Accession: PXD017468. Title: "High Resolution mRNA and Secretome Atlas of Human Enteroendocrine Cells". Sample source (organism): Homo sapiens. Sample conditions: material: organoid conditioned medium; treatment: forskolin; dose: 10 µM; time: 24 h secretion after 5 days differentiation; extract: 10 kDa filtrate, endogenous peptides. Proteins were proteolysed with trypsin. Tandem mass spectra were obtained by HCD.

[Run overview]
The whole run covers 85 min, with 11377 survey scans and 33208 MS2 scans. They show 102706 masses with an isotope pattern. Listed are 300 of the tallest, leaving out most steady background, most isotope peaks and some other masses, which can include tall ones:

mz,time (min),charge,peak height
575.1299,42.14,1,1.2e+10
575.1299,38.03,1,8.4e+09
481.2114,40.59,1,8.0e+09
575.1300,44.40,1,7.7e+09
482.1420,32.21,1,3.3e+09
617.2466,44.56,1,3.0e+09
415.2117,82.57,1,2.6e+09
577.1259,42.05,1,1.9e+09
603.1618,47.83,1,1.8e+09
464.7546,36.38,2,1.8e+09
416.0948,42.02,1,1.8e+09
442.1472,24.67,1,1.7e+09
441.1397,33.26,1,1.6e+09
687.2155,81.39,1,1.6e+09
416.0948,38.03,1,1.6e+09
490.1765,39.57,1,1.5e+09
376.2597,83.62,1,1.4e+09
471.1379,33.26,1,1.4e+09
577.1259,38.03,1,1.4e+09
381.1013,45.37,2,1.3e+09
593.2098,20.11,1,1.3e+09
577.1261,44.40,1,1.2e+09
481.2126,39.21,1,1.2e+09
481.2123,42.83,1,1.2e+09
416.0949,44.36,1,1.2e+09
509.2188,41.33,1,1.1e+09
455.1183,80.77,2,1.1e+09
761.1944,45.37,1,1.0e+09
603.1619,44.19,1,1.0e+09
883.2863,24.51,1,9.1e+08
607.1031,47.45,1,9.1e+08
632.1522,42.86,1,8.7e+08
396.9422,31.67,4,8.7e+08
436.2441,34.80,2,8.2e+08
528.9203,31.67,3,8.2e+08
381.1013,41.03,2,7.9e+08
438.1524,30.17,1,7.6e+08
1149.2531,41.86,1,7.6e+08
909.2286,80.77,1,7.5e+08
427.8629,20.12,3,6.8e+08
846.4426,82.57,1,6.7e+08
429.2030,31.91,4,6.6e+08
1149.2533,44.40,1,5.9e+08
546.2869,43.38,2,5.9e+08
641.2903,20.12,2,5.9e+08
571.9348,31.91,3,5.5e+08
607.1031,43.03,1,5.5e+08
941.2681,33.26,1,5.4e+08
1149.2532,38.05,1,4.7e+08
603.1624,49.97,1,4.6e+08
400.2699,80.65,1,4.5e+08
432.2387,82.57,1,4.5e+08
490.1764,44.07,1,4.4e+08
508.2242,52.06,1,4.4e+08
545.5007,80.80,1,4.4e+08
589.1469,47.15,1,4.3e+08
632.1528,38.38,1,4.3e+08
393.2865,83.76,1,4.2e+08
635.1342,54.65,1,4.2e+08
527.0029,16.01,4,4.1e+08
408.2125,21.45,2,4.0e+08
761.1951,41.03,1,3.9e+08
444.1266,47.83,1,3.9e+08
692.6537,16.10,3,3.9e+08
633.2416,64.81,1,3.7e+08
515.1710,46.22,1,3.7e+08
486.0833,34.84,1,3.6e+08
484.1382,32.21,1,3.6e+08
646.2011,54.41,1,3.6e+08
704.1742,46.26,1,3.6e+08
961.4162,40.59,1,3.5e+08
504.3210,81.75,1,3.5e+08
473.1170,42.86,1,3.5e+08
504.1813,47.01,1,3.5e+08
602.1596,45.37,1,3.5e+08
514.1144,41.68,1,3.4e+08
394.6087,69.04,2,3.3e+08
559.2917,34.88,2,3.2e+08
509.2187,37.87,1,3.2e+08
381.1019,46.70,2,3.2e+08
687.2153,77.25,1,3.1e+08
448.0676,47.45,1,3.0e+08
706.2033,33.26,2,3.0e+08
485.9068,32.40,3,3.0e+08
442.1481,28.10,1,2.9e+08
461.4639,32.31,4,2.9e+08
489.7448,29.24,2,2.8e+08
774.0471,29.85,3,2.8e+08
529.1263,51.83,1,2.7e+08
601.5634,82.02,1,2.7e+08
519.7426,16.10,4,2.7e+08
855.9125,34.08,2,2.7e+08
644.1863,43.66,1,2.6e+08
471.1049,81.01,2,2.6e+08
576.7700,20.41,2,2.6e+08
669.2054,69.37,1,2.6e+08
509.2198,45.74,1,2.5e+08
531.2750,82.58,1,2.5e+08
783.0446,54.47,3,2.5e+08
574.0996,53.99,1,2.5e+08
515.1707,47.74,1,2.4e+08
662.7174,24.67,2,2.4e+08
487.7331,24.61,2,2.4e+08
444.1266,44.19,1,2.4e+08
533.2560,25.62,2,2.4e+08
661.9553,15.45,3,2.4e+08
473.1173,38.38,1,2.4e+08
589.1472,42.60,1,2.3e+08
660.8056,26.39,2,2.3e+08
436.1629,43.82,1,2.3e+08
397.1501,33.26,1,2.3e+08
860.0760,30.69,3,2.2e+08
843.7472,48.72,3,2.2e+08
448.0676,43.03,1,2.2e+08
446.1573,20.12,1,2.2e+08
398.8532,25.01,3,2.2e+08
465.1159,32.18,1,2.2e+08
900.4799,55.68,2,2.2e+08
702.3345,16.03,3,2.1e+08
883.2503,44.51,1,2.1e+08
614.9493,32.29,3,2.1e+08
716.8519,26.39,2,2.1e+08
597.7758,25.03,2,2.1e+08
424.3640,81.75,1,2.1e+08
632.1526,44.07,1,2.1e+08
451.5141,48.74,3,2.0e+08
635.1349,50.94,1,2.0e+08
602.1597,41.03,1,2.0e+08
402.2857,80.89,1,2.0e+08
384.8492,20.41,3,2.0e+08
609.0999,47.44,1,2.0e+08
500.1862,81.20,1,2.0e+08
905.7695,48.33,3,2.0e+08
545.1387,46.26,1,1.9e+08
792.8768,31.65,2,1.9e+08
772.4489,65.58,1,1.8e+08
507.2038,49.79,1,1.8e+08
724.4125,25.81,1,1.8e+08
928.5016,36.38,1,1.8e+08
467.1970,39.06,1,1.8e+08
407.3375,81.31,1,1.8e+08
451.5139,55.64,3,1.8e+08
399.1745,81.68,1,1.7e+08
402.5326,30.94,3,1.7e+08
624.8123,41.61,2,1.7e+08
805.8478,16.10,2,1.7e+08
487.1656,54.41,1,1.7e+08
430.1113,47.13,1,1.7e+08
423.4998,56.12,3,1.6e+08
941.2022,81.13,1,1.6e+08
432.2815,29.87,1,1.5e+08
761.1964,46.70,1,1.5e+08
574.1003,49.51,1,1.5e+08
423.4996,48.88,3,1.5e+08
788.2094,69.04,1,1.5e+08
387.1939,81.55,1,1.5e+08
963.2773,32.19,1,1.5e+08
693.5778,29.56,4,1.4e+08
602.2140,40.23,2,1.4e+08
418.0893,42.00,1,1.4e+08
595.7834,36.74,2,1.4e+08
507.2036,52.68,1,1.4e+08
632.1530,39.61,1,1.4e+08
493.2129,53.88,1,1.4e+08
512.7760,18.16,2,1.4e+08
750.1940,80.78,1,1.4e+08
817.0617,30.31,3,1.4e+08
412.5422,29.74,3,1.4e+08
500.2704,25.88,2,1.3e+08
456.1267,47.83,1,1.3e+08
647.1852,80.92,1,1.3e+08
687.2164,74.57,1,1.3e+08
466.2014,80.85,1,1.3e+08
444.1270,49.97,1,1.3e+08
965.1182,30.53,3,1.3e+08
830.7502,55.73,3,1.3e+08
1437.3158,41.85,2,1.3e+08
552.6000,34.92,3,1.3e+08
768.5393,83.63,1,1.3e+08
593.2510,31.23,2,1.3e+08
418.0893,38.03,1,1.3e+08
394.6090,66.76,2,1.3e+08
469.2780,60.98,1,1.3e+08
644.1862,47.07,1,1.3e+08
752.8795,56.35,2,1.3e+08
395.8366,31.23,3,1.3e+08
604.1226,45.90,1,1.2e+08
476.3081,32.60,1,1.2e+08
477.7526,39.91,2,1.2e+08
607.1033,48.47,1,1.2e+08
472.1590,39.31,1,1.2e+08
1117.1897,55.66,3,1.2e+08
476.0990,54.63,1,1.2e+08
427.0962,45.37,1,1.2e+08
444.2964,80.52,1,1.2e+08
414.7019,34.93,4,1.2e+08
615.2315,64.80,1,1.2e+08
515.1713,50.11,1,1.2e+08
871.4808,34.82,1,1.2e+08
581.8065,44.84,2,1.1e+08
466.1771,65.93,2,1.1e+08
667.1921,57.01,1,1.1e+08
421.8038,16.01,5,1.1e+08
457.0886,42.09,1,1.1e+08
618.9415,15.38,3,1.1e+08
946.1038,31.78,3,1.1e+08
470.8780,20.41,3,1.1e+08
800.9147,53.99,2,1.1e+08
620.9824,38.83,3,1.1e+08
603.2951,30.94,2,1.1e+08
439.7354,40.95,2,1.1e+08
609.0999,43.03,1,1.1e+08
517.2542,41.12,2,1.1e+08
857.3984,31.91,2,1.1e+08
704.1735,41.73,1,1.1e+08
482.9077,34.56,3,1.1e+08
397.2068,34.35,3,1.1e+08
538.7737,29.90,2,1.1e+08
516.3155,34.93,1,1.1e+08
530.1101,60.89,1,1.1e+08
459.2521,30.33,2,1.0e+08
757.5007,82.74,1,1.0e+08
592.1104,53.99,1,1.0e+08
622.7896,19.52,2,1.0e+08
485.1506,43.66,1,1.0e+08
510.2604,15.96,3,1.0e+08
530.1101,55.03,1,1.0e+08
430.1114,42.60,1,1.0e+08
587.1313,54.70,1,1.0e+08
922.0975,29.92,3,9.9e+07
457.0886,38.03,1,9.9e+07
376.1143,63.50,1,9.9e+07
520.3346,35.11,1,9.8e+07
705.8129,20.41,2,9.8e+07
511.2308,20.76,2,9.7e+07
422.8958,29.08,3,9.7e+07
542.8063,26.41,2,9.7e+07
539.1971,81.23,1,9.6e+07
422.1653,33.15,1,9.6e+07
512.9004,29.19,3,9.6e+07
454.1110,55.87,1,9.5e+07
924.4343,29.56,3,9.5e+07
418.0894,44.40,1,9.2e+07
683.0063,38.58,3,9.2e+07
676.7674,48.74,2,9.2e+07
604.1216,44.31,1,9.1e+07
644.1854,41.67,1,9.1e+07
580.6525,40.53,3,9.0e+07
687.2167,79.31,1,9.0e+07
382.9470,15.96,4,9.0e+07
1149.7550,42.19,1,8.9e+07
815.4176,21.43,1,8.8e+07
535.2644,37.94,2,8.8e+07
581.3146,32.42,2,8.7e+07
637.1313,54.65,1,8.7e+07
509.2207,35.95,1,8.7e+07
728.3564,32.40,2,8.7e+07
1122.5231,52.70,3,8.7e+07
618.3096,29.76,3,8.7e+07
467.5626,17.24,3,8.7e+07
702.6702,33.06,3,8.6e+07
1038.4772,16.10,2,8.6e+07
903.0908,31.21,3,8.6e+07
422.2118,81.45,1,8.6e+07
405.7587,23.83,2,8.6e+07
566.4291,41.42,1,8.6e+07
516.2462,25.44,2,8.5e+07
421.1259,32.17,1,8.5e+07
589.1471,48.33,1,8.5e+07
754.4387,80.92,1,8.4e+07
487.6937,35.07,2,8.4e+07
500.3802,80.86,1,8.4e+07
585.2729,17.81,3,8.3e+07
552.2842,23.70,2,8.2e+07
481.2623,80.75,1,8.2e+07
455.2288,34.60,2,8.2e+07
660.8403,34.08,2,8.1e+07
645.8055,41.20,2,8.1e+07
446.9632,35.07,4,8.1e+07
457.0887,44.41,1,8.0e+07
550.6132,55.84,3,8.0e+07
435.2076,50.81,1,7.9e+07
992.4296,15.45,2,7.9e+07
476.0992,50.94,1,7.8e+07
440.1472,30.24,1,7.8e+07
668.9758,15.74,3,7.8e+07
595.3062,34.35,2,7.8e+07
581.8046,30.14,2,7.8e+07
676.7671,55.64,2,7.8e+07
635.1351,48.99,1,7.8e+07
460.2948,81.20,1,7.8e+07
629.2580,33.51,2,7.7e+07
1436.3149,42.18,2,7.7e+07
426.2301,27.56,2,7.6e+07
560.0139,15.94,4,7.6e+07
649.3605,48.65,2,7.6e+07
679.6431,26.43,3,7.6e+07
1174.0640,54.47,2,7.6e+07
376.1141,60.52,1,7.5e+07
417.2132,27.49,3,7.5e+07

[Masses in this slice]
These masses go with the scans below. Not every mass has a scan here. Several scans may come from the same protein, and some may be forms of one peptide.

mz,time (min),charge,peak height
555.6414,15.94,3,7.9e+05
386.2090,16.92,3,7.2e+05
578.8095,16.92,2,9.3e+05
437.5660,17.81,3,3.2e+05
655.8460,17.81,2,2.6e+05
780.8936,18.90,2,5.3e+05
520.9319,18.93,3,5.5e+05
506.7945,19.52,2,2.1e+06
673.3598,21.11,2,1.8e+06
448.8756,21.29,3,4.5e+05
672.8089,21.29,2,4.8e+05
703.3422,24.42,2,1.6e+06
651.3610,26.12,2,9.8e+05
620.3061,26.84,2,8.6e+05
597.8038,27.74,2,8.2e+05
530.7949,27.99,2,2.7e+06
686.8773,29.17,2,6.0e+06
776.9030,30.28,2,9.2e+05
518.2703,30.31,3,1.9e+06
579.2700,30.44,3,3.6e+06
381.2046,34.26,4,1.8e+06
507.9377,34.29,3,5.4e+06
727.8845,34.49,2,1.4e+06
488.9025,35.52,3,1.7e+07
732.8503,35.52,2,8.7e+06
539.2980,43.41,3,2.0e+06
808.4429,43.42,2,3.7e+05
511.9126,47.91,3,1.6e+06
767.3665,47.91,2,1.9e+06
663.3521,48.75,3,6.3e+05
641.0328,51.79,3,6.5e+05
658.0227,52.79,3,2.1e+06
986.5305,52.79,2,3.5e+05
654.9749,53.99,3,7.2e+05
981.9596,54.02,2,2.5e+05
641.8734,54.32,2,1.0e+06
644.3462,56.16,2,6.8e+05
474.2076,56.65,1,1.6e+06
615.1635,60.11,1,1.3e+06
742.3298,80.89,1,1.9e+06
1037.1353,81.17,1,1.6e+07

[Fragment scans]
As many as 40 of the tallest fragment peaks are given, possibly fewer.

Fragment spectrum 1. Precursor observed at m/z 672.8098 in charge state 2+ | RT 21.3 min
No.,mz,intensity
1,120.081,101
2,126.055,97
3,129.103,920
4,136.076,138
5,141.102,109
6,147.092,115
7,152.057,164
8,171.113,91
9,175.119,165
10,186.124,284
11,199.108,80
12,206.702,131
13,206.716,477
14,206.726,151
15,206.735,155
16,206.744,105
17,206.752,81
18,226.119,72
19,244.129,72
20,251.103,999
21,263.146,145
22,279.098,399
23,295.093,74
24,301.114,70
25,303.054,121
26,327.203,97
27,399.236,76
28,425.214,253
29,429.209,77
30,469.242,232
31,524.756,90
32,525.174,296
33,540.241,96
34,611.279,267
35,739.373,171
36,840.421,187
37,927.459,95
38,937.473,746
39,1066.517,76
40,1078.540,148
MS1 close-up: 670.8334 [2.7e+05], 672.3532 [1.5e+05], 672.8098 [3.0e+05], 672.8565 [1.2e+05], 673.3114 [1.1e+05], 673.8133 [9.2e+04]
Best match: DYEPTKADSYR, firm
From: Ras-related protein Ral-A (RALA, P11233) (or a close relative)
Identified fragments:
y1: 175.119
y3: 425.214
y4: 540.241
y5: 611.279
y6: 739.373
y7: 840.421
y8: 937.473
y8(2+): 469.242
y9: 1066.517
b2: 279.098
y9-18(2+): 524.756
a2: 251.103
internal PT-28: 171.113
internal PT: 199.108
internal PTK: 327.203
immonium Y: 136.076

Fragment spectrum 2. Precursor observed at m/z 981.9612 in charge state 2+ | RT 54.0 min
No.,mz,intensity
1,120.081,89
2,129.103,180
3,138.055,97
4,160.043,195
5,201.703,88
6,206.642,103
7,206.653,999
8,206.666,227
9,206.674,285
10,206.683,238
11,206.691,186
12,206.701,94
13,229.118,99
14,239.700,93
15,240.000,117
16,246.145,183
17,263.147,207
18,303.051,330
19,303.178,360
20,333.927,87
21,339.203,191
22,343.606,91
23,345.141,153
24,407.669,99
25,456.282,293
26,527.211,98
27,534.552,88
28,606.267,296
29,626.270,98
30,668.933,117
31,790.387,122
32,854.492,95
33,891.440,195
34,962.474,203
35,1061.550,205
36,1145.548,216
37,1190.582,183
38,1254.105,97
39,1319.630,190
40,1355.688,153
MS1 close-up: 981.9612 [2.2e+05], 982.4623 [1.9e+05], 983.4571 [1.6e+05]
Best match: EATGADVEEVATAIGMDQR, good
From: UDP-glucose 6-dehydrogenase (UGDH, O60701)
Identified fragments:
y2: 303.178
y5: 606.267
y7: 790.387
y8: 891.440
y9: 962.474
y10: 1061.550
y11: 1190.582
y12: 1319.630
b6-18: 527.211
b7-18: 626.270
internal TGAD: 345.141

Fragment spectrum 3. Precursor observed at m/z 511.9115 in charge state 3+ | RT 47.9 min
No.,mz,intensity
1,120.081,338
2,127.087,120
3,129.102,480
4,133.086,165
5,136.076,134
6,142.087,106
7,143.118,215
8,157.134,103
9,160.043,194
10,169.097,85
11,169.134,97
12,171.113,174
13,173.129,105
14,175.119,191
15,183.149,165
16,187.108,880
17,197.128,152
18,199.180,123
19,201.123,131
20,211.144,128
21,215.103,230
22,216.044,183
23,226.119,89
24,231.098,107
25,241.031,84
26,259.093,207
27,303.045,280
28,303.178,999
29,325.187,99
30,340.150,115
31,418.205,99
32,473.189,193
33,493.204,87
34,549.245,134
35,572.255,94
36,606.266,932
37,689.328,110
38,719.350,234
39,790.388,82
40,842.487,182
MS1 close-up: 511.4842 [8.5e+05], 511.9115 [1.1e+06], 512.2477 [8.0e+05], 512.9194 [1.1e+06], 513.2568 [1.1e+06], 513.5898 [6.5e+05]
Relative to scan 2, this peptide measures about 429.20 Da lighter. Shared peaks include that scan's y2, y5 and y7.
Best match: DVEEVATAIGMDQR, firm
From: UDP-glucose 6-dehydrogenase (UGDH, O60701)
Identified fragments:
y1: 175.119
y2: 303.178
y3: 418.205
y4: 549.245
y5: 606.266
y6: 719.350
y7: 790.388
b2: 215.103
b4: 473.189
b5: 572.255
a2: 187.108
internal VA-28: 143.118
internal VA: 171.113
internal EE-28: 231.098
internal EE: 259.093

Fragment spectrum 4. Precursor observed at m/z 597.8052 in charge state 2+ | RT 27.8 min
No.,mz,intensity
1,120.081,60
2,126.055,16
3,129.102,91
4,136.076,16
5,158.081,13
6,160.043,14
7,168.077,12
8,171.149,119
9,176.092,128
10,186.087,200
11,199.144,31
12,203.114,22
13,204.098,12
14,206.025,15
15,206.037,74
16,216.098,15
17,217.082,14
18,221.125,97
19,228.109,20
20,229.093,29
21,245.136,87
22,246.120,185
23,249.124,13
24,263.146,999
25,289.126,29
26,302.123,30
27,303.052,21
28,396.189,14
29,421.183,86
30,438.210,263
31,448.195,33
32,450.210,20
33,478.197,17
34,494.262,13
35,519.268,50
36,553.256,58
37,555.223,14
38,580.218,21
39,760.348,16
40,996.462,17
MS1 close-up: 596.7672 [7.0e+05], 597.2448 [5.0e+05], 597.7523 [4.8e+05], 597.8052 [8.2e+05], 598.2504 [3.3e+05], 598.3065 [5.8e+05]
Best match: VVDNTTAKEFA, tentative
From: Ras-related protein Rab-1B (RAB1B, Q9H0U4) (or a close relative), if the peptide is right
Identified fragments:
y4: 494.262
y9: 996.462
b2: 199.144
a2: 171.149
immonium F: 120.081

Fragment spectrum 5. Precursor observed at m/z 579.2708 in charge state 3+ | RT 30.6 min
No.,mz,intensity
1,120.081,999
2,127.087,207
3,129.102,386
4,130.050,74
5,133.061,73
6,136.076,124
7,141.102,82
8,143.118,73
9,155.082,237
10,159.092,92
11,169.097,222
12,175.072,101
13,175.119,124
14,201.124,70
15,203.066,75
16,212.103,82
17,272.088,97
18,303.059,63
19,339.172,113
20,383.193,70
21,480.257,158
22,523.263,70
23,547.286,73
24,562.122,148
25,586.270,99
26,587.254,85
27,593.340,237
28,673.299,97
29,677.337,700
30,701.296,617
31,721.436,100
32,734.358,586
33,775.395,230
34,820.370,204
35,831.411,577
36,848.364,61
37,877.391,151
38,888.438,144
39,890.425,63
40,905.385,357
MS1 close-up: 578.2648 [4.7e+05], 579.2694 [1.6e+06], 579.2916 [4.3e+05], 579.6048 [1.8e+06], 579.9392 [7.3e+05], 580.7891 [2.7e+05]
Best match: DSRGGGGNFGPGPGSNFR, firm
From: Heterogeneous nuclear ribonucleoproteins A2/B1 (HNRNPA2B1, P22626)
Identified fragments:
y1: 175.119
y4: 523.263
y6: 677.337
y6(2+): 339.172
y7: 734.358
y8: 831.411
y9: 888.438
b2: 203.066
b7: 587.254
b8: 701.296
b9: 848.364
b10: 905.385
a2: 175.072
a8: 673.299
a9: 820.370
a10: 877.391
internal GP-28: 127.087
internal GP: 155.082
internal GPG: 212.103
immonium F: 120.081

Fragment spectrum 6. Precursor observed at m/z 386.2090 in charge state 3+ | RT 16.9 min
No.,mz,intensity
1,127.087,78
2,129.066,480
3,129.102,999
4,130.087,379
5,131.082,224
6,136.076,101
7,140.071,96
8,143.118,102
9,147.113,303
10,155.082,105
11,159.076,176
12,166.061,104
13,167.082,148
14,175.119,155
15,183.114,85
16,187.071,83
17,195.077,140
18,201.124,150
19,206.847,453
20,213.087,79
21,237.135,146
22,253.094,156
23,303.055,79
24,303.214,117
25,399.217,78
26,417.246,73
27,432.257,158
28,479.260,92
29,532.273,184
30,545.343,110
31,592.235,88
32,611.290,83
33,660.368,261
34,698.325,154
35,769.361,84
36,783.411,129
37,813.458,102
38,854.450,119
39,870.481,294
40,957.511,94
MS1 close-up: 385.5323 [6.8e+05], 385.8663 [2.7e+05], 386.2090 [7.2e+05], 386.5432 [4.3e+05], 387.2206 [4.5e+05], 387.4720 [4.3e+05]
Best match: GAASGGERPNLK, good
From: Ras-related protein Rab-1B (RAB1B, Q9H0U4) (or a close relative)
Identified fragments:
y1: 147.113
y7: 813.458
y8: 870.481
y9: 957.511
y9(2+): 479.260
b2: 129.066
y1-18: 129.102
y1-17: 130.087

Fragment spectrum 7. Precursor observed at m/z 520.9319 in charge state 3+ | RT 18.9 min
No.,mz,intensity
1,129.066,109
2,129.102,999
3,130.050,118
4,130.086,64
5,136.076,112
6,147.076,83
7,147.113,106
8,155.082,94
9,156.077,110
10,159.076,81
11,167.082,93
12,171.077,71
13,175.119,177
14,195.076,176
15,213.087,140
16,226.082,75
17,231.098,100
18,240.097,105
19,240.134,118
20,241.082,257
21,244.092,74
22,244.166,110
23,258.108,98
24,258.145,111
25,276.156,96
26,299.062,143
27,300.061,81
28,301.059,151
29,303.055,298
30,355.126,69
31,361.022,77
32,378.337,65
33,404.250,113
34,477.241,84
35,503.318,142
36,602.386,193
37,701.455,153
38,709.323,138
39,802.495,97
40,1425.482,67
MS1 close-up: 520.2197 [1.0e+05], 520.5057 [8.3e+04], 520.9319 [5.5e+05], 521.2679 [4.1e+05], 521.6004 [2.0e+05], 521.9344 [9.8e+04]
Best match: EEQENETVVVKEK, firm
From: Talin-1 (TLN1, Q9Y490)
Identified fragments:
y1: 147.113
y2: 276.156
y3: 404.250
y4: 503.318
y5: 602.386
y6: 701.455
y7: 802.495
y1-18: 129.102
y1-17: 130.086
y2-18: 258.145
b2-18: 241.082
a2: 231.098

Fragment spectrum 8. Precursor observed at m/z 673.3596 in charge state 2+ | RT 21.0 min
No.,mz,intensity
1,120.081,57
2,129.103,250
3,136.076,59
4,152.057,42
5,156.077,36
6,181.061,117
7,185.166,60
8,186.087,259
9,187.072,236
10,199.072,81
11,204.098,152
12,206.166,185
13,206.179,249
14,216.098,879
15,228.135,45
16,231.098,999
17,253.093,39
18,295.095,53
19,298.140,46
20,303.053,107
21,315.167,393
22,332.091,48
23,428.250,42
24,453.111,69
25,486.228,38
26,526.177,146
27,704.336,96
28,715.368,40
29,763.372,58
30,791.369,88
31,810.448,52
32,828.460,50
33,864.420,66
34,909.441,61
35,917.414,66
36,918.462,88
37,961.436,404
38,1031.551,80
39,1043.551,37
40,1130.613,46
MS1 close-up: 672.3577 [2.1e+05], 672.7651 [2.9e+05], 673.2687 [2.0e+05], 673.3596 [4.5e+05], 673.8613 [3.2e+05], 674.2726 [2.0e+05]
Best match: SQVISNAKNTVQG, firm
From: Heat shock 70 kDa protein 4 (HSPA4, P34932)
Identified fragments:
y2: 204.098
y9: 918.462
y10: 1031.551
y11: 1130.613
b2: 216.098
b3: 315.167
b4: 428.250
b8: 828.460
b10: 1043.551
y2-18: 186.087
y2-17: 187.072
b2-17: 199.072
b3-17: 298.140
b8-18: 810.448

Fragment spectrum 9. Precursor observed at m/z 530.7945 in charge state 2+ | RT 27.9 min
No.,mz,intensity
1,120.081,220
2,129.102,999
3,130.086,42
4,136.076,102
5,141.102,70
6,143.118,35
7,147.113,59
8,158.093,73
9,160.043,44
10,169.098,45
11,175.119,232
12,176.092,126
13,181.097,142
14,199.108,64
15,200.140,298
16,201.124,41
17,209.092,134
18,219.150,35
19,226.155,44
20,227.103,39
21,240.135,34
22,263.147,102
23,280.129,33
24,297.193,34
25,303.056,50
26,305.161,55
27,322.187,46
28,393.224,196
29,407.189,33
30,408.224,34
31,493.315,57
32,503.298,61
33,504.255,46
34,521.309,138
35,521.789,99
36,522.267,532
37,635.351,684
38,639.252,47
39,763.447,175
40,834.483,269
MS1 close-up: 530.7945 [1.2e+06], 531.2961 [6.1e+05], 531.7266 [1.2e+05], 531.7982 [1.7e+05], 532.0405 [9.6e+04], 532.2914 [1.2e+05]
Best match: EPAKIEAFR, firm
From: Phosphoglycerate kinase 1 (PGK1, P00558)
Identified fragments:
y1: 175.119
y2: 322.187
y3: 393.224
y4: 522.267
y5: 635.351
y6: 763.447
y7: 834.483
b2: 227.103
y1-17: 158.093
y2-17: 305.161
y4-18: 504.255
b2-18: 209.092
b3-18: 280.129
b4-18: 408.224
b5-18: 521.309
a2: 199.108
p-18(2+): 521.789
internal PA-28: 141.102
internal PA: 169.098
internal AK: 200.140
internal PAK: 297.193
immonium F: 120.081

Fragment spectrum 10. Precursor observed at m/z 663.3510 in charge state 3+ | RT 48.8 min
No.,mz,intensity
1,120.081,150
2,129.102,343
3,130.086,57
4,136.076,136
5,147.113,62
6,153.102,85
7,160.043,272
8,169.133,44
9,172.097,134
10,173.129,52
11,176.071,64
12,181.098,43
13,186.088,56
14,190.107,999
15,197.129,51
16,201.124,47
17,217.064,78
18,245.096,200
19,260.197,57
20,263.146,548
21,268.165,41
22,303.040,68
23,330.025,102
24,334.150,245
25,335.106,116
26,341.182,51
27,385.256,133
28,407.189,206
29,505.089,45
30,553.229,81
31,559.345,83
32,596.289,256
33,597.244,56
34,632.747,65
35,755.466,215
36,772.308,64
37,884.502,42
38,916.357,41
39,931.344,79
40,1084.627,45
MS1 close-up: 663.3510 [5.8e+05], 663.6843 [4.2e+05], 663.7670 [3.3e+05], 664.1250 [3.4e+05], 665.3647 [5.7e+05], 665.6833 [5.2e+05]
Best match: GVPM[+15.9949]PDKYSLEPVAVELK, good
From: Phosphoglycerate kinase 1 (PGK1, P00558)
Identified fragments:
y1: 147.113
y2: 260.197
y5: 559.345
y7: 755.466
y8: 884.502
y10: 1084.627
y1-17: 130.086
a2: 129.102
immonium Y: 136.076

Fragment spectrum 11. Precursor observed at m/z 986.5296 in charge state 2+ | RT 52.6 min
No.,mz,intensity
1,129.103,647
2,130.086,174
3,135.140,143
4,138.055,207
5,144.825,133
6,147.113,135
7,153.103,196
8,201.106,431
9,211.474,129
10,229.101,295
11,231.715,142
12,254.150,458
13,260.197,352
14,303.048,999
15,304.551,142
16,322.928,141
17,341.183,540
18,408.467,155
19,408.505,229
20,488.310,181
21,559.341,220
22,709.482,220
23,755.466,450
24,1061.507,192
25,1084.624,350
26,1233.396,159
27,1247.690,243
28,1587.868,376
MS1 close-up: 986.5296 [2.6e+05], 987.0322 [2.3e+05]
Against scan 10, this peptide measures about 15.99 Da lighter. Recurring here: scan 10's y1, y2, y5, y7 and y10.
Best match: GVPMPDKYSLEPVAVELK, firm
From: Phosphoglycerate kinase 1 (PGK1, P00558)
Identified fragments:
y1: 147.113
y2: 260.197
y4: 488.310
y5: 559.341
y7: 755.466
y10: 1084.624
y11: 1247.690
y14: 1587.868
b3: 254.150
y1-17: 130.086
a2: 129.103
internal PM-28: 201.106
internal PM: 229.101
internal PDK: 341.183

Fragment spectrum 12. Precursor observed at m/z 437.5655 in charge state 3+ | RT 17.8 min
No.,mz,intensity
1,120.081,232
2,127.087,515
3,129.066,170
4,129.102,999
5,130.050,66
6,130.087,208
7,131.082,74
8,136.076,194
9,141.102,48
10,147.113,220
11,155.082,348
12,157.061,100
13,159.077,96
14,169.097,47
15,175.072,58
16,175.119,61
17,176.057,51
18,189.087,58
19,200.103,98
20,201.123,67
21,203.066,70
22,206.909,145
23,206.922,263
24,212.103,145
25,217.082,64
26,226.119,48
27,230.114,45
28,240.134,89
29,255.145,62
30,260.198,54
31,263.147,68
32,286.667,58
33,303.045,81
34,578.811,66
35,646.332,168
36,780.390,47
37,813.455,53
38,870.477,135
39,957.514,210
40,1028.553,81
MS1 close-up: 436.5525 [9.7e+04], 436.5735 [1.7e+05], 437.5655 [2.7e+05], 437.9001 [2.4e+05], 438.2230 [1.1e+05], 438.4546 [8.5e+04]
Relative to scan 6, the neutral mass is about 154.07 Da heavier. Shared peaks include that scan's y1, y7, y8 and y9.
Best match: GPGAASGGERPNLK, firm
From: Ras-related protein Rab-1B (RAB1B, Q9H0U4) (or a close relative)
Identified fragments:
y1: 147.113
y2: 260.198
y7: 813.455
y8: 870.477
y9: 957.514
y10: 1028.553
y12(2+): 578.811
b2: 155.082
b3: 212.103
y1-18: 129.102
y1-17: 130.087
a2: 127.087
internal GAA: 200.103
internal PGA: 226.119
internal AAS: 230.114

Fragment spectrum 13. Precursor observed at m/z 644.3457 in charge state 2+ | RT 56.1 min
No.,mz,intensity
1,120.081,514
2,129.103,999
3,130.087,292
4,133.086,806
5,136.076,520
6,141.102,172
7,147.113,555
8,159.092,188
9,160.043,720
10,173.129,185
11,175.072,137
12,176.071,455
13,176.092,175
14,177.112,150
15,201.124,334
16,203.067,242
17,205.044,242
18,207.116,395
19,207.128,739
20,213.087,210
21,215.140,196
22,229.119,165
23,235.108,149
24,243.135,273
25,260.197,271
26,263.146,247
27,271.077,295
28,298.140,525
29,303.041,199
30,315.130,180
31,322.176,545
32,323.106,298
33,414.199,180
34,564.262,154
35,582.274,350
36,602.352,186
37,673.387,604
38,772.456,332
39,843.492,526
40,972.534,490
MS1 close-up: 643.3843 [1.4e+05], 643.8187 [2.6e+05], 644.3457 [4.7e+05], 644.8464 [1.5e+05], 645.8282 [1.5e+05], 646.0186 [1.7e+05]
Best match: DSIEAVANEVLK, firm
From: Laminin subunit beta-1 (LAMB1, P07942)
Identified fragments:
y1: 147.113
y2: 260.197
y5: 602.352
y6: 673.387
y7: 772.456
y8: 843.492
y9: 972.534
b2: 203.067
y1-18: 129.103
y1-17: 130.087
b3-18: 298.140
a2: 175.072
internal ANE: 315.130
internal VANE: 414.199

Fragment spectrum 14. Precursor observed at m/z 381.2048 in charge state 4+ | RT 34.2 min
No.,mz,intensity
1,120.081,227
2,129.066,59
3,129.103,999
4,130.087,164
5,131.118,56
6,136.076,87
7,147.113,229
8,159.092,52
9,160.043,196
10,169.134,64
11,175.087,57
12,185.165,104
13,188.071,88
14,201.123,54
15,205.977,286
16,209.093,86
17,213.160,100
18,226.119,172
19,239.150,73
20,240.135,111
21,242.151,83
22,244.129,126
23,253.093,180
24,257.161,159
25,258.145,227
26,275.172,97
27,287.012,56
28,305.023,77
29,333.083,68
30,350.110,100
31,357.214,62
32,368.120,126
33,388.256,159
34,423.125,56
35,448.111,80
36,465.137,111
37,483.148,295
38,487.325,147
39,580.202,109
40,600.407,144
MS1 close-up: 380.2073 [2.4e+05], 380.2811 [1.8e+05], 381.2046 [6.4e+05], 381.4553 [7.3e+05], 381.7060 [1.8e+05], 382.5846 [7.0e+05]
Best match: DDHDPVDKIVLQK, firm
From: Heterogeneous nuclear ribonucleoproteins A2/B1 (HNRNPA2B1, P22626)
Identified fragments:
y1: 147.113
y2: 275.172
y3: 388.256
y4: 487.325
y5: 600.407
b3: 368.120
b4: 483.148
b5: 580.202
y1-18: 129.103
y1-17: 130.087
y2-18: 257.161
y2-17: 258.145
b3-18: 350.110
b4-18: 465.137
internal DKI: 357.214

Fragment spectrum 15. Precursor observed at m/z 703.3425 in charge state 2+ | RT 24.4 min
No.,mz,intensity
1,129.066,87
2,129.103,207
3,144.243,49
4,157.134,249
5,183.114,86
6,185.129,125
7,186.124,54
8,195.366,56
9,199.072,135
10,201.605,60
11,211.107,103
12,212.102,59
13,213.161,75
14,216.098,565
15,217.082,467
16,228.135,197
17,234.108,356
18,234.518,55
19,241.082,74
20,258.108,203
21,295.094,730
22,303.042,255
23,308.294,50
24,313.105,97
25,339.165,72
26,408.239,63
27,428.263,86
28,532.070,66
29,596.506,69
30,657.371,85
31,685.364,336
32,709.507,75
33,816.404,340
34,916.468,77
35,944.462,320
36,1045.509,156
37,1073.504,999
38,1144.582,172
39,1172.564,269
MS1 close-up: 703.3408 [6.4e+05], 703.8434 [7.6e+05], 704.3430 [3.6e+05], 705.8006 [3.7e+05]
Best match: ALSRQEMQEVQS, firm
From: Heterogeneous nuclear ribonucleoproteins A2/B1 (HNRNPA2B1, P22626)
Identified fragments:
y2: 234.108
b2: 185.129
b4: 428.263
b6: 685.364
b7: 816.404
b8: 944.462
b9: 1073.504
b10: 1172.564
y2-18: 216.098
y2-17: 217.082
a2: 157.134
a6: 657.371
a8: 916.468
a9: 1045.509
a10: 1144.582
internal VQ: 228.135
internal QE: 258.108

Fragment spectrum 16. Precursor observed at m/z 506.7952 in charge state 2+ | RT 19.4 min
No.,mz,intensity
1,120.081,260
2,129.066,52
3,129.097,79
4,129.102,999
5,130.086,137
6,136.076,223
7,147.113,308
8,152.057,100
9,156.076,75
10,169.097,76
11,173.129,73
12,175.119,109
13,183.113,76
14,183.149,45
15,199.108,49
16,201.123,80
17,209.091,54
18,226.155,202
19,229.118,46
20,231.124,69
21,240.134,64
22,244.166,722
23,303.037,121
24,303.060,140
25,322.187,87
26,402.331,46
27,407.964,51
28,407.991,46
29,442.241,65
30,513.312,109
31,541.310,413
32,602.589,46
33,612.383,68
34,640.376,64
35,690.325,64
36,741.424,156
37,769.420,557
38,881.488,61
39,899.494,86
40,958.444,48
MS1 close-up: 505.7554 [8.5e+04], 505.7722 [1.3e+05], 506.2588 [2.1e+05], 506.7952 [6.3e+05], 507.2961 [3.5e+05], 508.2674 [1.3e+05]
Best match: IDGRVVEPK, firm
From: Heterogeneous nuclear ribonucleoproteins A2/B1 (HNRNPA2B1, P22626)
Identified fragments:
y1: 147.113
y2: 244.166
y8: 899.494
b2: 229.118
b4: 442.241
b5: 541.310
b6: 640.376
b7: 769.420
y1-18: 129.102
y1-17: 130.086
y2-18: 226.155
y8-18: 881.488
a2: 201.123
a5: 513.312
a6: 612.383
a7: 741.424

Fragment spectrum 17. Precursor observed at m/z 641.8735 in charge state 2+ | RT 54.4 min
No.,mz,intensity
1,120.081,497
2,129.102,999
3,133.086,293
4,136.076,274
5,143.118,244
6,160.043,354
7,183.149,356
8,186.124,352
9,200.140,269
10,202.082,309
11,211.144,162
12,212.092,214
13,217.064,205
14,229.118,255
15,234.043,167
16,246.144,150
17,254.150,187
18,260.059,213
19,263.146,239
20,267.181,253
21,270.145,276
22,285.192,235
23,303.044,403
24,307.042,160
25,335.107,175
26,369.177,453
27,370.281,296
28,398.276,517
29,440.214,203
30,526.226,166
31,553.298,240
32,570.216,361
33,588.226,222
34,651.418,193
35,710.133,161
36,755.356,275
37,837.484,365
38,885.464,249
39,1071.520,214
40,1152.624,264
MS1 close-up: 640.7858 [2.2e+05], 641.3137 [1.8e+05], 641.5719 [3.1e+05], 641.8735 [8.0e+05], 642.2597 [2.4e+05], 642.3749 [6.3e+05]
Best match: GKVLPGVDALSNI, firm
From: Phosphoglycerate kinase 1 (PGK1, P00558)
Identified fragments:
y2: 246.144
y9: 885.464
b2: 186.124
b3: 285.192
b4: 398.276
b7: 651.418
b9: 837.484
y2-17: 229.118
b3-18: 267.181
a4: 370.281
internal PGV: 254.150
internal PGVD: 369.177
internal PGVDA: 440.214
internal PGVDAL: 553.298

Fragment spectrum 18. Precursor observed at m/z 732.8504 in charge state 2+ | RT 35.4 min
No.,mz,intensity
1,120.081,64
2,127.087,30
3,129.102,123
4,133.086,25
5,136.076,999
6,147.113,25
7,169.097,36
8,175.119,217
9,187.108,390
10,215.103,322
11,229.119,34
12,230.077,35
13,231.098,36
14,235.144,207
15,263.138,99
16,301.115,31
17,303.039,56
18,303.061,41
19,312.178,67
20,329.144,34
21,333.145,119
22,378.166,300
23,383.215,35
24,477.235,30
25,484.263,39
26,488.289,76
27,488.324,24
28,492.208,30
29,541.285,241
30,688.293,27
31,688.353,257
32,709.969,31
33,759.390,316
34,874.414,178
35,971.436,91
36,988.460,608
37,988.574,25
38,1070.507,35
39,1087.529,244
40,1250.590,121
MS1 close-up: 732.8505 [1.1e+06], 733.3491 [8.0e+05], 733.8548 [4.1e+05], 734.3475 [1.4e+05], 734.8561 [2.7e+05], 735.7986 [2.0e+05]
Best match: DVYVNDAFGTAHR, firm
From: Phosphoglycerate kinase 1 (PGK1, P00558) (or a close relative)
Identified fragments:
y1: 175.119
y2: 312.178
y3: 383.215
y4: 484.263
y5: 541.285
y6: 688.353
y7: 759.390
y8: 874.414
y9: 988.460
y10: 1087.529
y11: 1250.590
b2: 215.103
b3: 378.166
b4: 477.235
y9-17: 971.436
y10-17: 1070.507
b6-18: 688.293
a2: 187.108
internal ND: 230.077
internal VY-28: 235.144
internal VY: 263.138
internal NDA: 301.115
internal VND: 329.144
internal YVND: 492.208
immonium F: 120.081
immonium Y: 136.076

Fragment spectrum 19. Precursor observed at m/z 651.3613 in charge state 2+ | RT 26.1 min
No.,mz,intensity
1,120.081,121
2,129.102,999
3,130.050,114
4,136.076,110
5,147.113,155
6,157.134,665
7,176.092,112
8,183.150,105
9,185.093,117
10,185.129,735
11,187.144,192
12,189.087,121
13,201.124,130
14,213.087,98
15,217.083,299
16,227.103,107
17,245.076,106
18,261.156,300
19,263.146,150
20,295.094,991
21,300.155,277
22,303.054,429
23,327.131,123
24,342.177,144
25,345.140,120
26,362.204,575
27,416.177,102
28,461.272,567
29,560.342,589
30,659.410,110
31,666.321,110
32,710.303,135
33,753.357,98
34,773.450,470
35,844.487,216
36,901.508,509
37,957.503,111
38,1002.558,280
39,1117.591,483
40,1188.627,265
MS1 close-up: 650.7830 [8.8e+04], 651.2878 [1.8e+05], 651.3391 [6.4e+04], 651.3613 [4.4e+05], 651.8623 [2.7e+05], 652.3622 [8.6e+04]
Best match: IADTGANVVVTGGK, firm
From: T-complex protein 1 subunit theta (CCT8, P50990)
Identified fragments:
y1: 147.113
y3: 261.156
y4: 362.204
y5: 461.272
y6: 560.342
y7: 659.410
y8: 773.450
y9: 844.487
y10: 901.508
y11: 1002.558
y12: 1117.591
y13: 1188.627
b2: 185.129
b3: 300.155
y1-18: 129.102
a2: 157.134
internal DT-28: 189.087
internal VT: 201.124
internal DT: 217.083
internal GANV: 342.177
internal ADTG: 345.140

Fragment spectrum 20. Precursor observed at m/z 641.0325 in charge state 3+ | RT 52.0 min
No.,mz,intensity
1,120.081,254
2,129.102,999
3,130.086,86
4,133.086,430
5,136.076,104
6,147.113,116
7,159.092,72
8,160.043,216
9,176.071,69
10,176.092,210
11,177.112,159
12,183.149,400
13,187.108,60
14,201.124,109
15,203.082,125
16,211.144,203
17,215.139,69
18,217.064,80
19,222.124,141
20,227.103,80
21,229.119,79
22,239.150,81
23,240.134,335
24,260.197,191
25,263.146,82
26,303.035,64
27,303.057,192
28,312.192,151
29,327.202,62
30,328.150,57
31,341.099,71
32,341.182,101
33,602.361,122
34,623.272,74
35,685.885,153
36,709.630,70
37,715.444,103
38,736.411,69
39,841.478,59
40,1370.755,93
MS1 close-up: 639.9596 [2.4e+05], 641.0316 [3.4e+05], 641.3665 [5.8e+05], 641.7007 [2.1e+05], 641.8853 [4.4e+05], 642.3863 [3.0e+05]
Best match: [-17.0265]-QKPITPETAEKLARDLK, good
From: Cell division control protein 42 homolog (CDC42, P60953)
Identified fragments:
y1: 147.113
y2: 260.197
y5: 602.361
y6: 715.444
y12: 1370.755
y12(2+): 685.885
y13(2+): 736.411
y15(2+): 841.478
b2: 240.134
y1-18: 129.102
y1-17: 130.086
b2-18: 222.124
internal PIT: 312.192
internal TPE: 328.150

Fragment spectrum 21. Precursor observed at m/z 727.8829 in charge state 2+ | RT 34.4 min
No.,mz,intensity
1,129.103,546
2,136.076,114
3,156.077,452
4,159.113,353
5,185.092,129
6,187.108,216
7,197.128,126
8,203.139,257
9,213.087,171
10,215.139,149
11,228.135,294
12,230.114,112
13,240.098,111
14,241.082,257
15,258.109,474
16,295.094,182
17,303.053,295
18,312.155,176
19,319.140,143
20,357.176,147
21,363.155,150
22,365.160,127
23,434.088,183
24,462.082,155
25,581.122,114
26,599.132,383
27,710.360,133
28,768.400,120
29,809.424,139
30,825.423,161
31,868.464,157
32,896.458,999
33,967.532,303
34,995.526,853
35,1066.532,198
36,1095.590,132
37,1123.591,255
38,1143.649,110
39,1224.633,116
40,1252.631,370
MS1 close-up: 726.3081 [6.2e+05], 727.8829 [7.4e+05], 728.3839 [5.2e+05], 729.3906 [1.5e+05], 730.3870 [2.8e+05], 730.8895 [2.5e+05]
Best match: SVPRGEAAGAVQELA, firm
From: ProSAAS (PCSK1N, Q9UHG2)
Identified fragments:
y2: 203.139
b2: 187.108
b8: 768.400
b9: 825.423
b10: 896.458
b11: 995.526
b12: 1123.591
b13: 1252.631
a2: 159.113
a10: 868.464
a11: 967.532
a12: 1095.590
a13: 1224.633
internal GAV: 228.135
internal GEA-18: 240.098
internal GEA: 258.109
internal VQE: 357.176

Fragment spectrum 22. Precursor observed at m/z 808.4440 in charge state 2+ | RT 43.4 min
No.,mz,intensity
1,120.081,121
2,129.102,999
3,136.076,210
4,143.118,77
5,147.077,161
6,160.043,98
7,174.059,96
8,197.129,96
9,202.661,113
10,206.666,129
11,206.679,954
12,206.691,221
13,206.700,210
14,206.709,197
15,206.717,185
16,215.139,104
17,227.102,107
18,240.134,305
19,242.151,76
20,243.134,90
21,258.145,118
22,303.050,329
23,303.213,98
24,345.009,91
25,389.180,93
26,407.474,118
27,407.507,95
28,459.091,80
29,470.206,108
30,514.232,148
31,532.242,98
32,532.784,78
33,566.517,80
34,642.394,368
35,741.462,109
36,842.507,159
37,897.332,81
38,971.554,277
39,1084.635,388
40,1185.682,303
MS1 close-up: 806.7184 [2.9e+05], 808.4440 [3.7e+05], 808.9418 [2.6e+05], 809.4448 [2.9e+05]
Best match: [+42.0106]-MEKTLETVPLERK, firm
From: Heterogeneous nuclear ribonucleoproteins A2/B1 (HNRNPA2B1, P22626)
Identified fragments:
y2: 303.213
y5: 642.394
y6: 741.462
y7: 842.507
y8: 971.554
y9: 1084.635
y10: 1185.682
b1: 174.059
b4: 532.242
y1-18: 129.102
b4-18: 514.232

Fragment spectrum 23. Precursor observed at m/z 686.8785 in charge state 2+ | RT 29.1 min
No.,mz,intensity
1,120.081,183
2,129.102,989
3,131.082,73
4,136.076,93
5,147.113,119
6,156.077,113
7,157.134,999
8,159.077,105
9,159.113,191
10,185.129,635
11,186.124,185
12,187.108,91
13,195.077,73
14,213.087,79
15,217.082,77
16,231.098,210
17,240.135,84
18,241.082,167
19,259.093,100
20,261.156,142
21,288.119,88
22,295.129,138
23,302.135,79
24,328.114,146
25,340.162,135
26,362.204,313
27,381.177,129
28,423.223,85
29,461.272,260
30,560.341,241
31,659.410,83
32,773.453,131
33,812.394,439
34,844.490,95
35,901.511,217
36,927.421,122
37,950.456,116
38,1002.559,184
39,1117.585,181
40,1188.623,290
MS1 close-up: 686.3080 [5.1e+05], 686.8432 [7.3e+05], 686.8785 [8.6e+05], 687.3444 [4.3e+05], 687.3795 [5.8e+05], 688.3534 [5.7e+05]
Compared with scan 19, this peptide measures about 71.03 Da heavier. The peaks in common include scan 19's y6, y7, y8, y9, y10, y11, y12 and y13.
Best match: AIADTGANVVVTGGK, firm
From: T-complex protein 1 subunit theta (CCT8, P50990)
Identified fragments:
y1: 147.113
y3: 261.156
y4: 362.204
y5: 461.272
y6: 560.341
y7: 659.410
y8: 773.453
y9: 844.490
y10: 901.511
y11: 1002.559
y12: 1117.585
y13: 1188.623
b2: 185.129
y1-18: 129.102
y2-18: 186.124
y2-17: 187.108
a2: 157.134
internal TG-28: 131.082
internal TG: 159.077
internal DT: 217.082
internal ADT: 288.119

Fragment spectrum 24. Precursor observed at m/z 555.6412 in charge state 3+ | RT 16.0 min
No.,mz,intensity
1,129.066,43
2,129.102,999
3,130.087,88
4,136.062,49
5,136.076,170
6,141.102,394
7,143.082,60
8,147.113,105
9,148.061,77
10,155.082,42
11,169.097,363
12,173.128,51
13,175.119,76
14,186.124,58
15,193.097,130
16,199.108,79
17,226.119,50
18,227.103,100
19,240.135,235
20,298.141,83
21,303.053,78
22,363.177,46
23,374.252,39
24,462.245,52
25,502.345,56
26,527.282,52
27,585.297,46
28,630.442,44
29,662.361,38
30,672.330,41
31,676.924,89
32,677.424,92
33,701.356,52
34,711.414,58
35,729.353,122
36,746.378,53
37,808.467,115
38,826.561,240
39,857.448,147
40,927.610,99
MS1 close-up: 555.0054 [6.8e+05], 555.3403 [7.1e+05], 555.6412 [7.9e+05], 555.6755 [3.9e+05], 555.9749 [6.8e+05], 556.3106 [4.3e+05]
Best match: VAREESGKPGAHVTVK, good
From: Heterogeneous nuclear ribonucleoproteins A2/B1 (HNRNPA2B1, P22626)
Identified fragments:
y1: 147.113
y7: 711.414
y8: 808.467
b5: 585.297
b6: 672.330
b7: 729.353
b8: 857.448
y1-18: 129.102
y1-17: 130.087
a7: 701.356

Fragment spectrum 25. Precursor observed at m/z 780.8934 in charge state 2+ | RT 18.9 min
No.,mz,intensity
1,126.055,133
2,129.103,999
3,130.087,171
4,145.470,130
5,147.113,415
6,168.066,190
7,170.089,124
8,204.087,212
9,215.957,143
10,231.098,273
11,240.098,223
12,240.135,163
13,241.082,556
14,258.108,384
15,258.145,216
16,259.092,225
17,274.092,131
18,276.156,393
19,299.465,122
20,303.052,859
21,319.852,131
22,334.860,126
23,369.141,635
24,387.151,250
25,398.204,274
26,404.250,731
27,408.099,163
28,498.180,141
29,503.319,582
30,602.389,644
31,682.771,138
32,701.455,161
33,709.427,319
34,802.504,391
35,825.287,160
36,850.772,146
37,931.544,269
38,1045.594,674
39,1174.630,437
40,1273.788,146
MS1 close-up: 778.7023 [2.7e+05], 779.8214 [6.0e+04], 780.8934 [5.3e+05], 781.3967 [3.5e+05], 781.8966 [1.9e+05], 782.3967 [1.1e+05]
The same neutral mass as scan 7, in a different charge state and at about the same time. Shared peaks include that scan's y1, y2, y3, y4, y5, y6 and y7.
Best match: EEQENETVVVKEK, firm
From: Talin-1 (TLN1, Q9Y490)
Identified fragments:
y1: 147.113
y2: 276.156
y3: 404.250
y4: 503.319
y5: 602.389
y6: 701.455
y7: 802.504
y8: 931.544
y9: 1045.594
y10: 1174.630
b2: 259.092
b3: 387.151
y1-18: 129.103
y1-17: 130.087
y2-18: 258.145
b2-18: 241.082
b3-18: 369.141
b4-18: 498.180
a2: 231.098
internal EQ-18: 240.098
internal EQ: 258.108

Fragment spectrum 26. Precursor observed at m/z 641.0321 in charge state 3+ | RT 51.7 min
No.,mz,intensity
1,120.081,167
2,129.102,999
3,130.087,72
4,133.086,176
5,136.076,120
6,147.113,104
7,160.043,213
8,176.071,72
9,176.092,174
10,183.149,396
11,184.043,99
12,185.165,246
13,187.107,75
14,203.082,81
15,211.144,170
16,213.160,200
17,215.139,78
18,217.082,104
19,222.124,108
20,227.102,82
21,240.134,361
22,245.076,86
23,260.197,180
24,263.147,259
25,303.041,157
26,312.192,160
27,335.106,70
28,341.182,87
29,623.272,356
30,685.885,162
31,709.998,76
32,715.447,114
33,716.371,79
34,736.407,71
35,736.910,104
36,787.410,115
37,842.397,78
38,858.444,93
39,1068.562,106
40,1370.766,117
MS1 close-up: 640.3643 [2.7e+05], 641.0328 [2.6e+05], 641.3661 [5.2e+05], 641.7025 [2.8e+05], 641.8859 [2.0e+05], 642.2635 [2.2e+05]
The same precursor as scan 20 and at about the same time. Recurring here: that scan's b2, y1, y2, y6, y12, y12(2+) and y13(2+).
Best match: [-17.0265]-QKPITPETAEKLARDLK, good
From: Cell division control protein 42 homolog (CDC42, P60953)
Identified fragments:
y1: 147.113
y2: 260.197
y6: 715.447
y12: 1370.766
y12(2+): 685.885
y13(2+): 736.407
b2: 240.134
y1-18: 129.102
y1-17: 130.087
b2-18: 222.124
y13(2+)+i: 736.910

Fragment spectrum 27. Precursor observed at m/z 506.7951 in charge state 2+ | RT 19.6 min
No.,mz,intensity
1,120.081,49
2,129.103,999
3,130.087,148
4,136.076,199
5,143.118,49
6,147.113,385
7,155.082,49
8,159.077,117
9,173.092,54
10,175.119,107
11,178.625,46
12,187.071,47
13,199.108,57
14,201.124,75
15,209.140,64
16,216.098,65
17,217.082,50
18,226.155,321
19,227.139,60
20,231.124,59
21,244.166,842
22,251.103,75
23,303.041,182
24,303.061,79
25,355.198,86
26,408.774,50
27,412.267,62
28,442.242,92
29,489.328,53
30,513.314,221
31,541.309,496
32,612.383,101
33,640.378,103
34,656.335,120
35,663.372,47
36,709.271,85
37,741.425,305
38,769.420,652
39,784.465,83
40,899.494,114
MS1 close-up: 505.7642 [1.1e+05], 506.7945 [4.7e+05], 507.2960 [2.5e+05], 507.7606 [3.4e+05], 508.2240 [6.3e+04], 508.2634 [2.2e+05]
Same precursor as scan 16 and at about the same time. Recurring here: that scan's b4, b5, b6, b7, y1, y2 and y8.
Best match: IDGRVVEPK, firm
From: Heterogeneous nuclear ribonucleoproteins A2/B1 (HNRNPA2B1, P22626)
Identified fragments:
y1: 147.113
y2: 244.166
y7: 784.465
y8: 899.494
b4: 442.242
b5: 541.309
b6: 640.378
b7: 769.420
y1-18: 129.103
y1-17: 130.087
y2-18: 226.155
y2-17: 227.139
y3-18: 355.198
a2: 201.124
a5: 513.314
a6: 612.383
a7: 741.425
internal GRVV: 412.267

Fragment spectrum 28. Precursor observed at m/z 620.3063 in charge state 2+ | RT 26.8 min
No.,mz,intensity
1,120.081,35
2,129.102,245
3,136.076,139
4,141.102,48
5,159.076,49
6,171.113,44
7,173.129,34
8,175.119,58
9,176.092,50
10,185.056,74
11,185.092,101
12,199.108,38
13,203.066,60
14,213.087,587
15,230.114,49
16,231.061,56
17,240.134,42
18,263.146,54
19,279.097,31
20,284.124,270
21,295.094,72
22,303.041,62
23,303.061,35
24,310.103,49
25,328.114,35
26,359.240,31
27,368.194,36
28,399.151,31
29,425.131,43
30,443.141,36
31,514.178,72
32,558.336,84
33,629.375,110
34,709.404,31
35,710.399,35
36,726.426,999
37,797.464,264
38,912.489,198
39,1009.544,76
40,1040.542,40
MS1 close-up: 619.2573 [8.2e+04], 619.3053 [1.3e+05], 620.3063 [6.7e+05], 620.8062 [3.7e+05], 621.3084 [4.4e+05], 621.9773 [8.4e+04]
Best match: DDPDAPAAQLAR, firm
From: ProSAAS (PCSK1N, Q9UHG2)
Identified fragments:
y1: 175.119
y3: 359.240
y5: 558.336
y6: 629.375
y7: 726.426
y8: 797.464
y9: 912.489
y10: 1009.544
b2: 231.061
b3: 328.114
b4: 443.141
b5: 514.178
y7-17: 709.404
b3-18: 310.103
b4-18: 425.131
a2: 203.066
internal DP-28: 185.092
internal DP: 213.087
internal APA: 240.134
internal PDA: 284.124
internal PAAQ: 368.194
internal DPDA: 399.151

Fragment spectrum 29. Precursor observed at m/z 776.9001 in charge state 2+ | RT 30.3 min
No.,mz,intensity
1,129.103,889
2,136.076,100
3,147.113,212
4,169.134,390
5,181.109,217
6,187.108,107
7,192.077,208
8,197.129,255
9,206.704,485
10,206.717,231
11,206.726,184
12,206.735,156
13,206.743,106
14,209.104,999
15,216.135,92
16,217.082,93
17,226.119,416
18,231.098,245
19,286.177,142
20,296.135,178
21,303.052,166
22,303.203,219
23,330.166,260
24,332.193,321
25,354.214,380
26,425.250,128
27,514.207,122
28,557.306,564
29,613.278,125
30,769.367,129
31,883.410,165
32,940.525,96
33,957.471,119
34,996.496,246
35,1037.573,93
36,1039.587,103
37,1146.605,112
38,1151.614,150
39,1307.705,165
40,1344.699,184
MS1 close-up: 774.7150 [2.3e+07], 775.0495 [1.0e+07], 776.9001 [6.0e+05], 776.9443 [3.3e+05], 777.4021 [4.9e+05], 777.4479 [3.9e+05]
Best match: AHSSMVGVNLPQKAGG, firm
From: Phosphoglycerate kinase 1 (PGK1, P00558)
Identified fragments:
y4: 332.193
y6: 557.306
y10: 940.525
y11: 1039.587
y14: 1344.699
b2: 209.104
b3: 296.135
b5: 514.207
b6: 613.278
b8: 769.367
b9: 883.410
b10: 996.496
a2: 181.109
internal PQK: 354.214
internal PQKA: 425.250

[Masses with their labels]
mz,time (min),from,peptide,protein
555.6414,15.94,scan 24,VAREESGKPGAHVTVK,HNRNPA2B1
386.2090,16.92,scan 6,GAASGGERPNLK,RAB1B (or a close relative)
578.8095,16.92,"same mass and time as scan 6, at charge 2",GAASGGERPNLK,RAB1B (or a close relative)
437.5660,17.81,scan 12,GPGAASGGERPNLK,RAB1B (or a close relative)
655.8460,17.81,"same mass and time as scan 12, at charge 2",GPGAASGGERPNLK,RAB1B (or a close relative)
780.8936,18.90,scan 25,EEQENETVVVKEK,TLN1
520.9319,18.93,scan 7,EEQENETVVVKEK,TLN1
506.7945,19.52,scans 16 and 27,IDGRVVEPK,HNRNPA2B1
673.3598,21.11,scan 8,SQVISNAKNTVQG,HSPA4
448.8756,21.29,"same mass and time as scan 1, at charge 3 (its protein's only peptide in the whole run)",DYEPTKADSYR,RALA (or a close relative) (rests on one peptide)
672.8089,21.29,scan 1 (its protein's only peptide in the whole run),DYEPTKADSYR,RALA (or a close relative) (rests on one peptide)
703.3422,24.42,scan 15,ALSRQEMQEVQS,HNRNPA2B1
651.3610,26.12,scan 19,IADTGANVVVTGGK,CCT8
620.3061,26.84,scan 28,DDPDAPAAQLAR,PCSK1N
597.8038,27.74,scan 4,VVDNTTAKEFA (only a guess),"RAB1B (or a close relative), if the peptide is right"
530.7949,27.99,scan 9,EPAKIEAFR,PGK1
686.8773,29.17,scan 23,AIADTGANVVVTGGK,CCT8
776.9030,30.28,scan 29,AHSSMVGVNLPQKAGG,PGK1
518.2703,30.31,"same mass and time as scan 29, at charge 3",AHSSMVGVNLPQKAGG,PGK1
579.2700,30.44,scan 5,DSRGGGGNFGPGPGSNFR,HNRNPA2B1
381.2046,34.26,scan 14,DDHDPVDKIVLQK,HNRNPA2B1
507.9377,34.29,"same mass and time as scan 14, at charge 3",DDHDPVDKIVLQK,HNRNPA2B1
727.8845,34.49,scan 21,SVPRGEAAGAVQELA,PCSK1N
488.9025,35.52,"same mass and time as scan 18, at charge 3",DVYVNDAFGTAHR,PGK1 (or a close relative)
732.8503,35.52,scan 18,DVYVNDAFGTAHR,PGK1 (or a close relative)
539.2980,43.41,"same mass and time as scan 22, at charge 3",[+42.0106]-MEKTLETVPLERK,HNRNPA2B1
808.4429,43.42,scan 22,[+42.0106]-MEKTLETVPLERK,HNRNPA2B1
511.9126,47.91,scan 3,DVEEVATAIGMDQR,UGDH
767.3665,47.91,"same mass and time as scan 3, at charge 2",DVEEVATAIGMDQR,UGDH
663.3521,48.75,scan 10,GVPM[+15.9949]PDKYSLEPVAVELK,PGK1
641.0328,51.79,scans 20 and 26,[-17.0265]-QKPITPETAEKLARDLK,CDC42
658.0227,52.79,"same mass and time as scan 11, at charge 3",GVPMPDKYSLEPVAVELK,PGK1
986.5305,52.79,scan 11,GVPMPDKYSLEPVAVELK,PGK1
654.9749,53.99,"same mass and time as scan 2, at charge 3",EATGADVEEVATAIGMDQR,UGDH
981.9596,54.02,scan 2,EATGADVEEVATAIGMDQR,UGDH
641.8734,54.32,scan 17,GKVLPGVDALSNI,PGK1
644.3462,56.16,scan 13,DSIEAVANEVLK,LAMB1
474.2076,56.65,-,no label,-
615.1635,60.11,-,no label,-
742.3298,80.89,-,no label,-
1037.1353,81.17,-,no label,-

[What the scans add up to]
- Scans 2 and 3: 2 peptides of UDP-glucose 6-dehydrogenase (UGDH, O60701). These scans cover residues 242-260 of its 494 residues.
- Scans 5, 14, 15, 16, 22, 24 and 27: 6 peptides of Heterogeneous nuclear ribonucleoproteins A2/B1 (HNRNPA2B1, P22626). These scans cover residues 1-13, 86-94, 97-112, 161-173, 187-198 and 211-228 of its 353 residues.
- Scans 6 and 12: 2 peptides of Ras-related protein Rab-1B (RAB1B, Q9H0U4). These scans cover residues 174-187 of its 201 residues. Each could also come from a close relative. Scan 4 may belong here too.
- Scans 9, 10, 11, 17, 18 and 29: 5 peptides of Phosphoglycerate kinase 1 (PGK1, P00558). These scans cover residues 69-86, 143-151, 159-187 and 405-417 of its 417 residues. 1 of the peptides could also come from a close relative.
- Scans 19 and 23: 2 peptides of T-complex protein 1 subunit theta (CCT8, P50990). These scans cover residues 282-296 of its 548 residues.
- Scans 21 and 28: 2 peptides of ProSAAS (PCSK1N, Q9UHG2). These scans cover residues 62-76 and 127-138 of its 260 residues.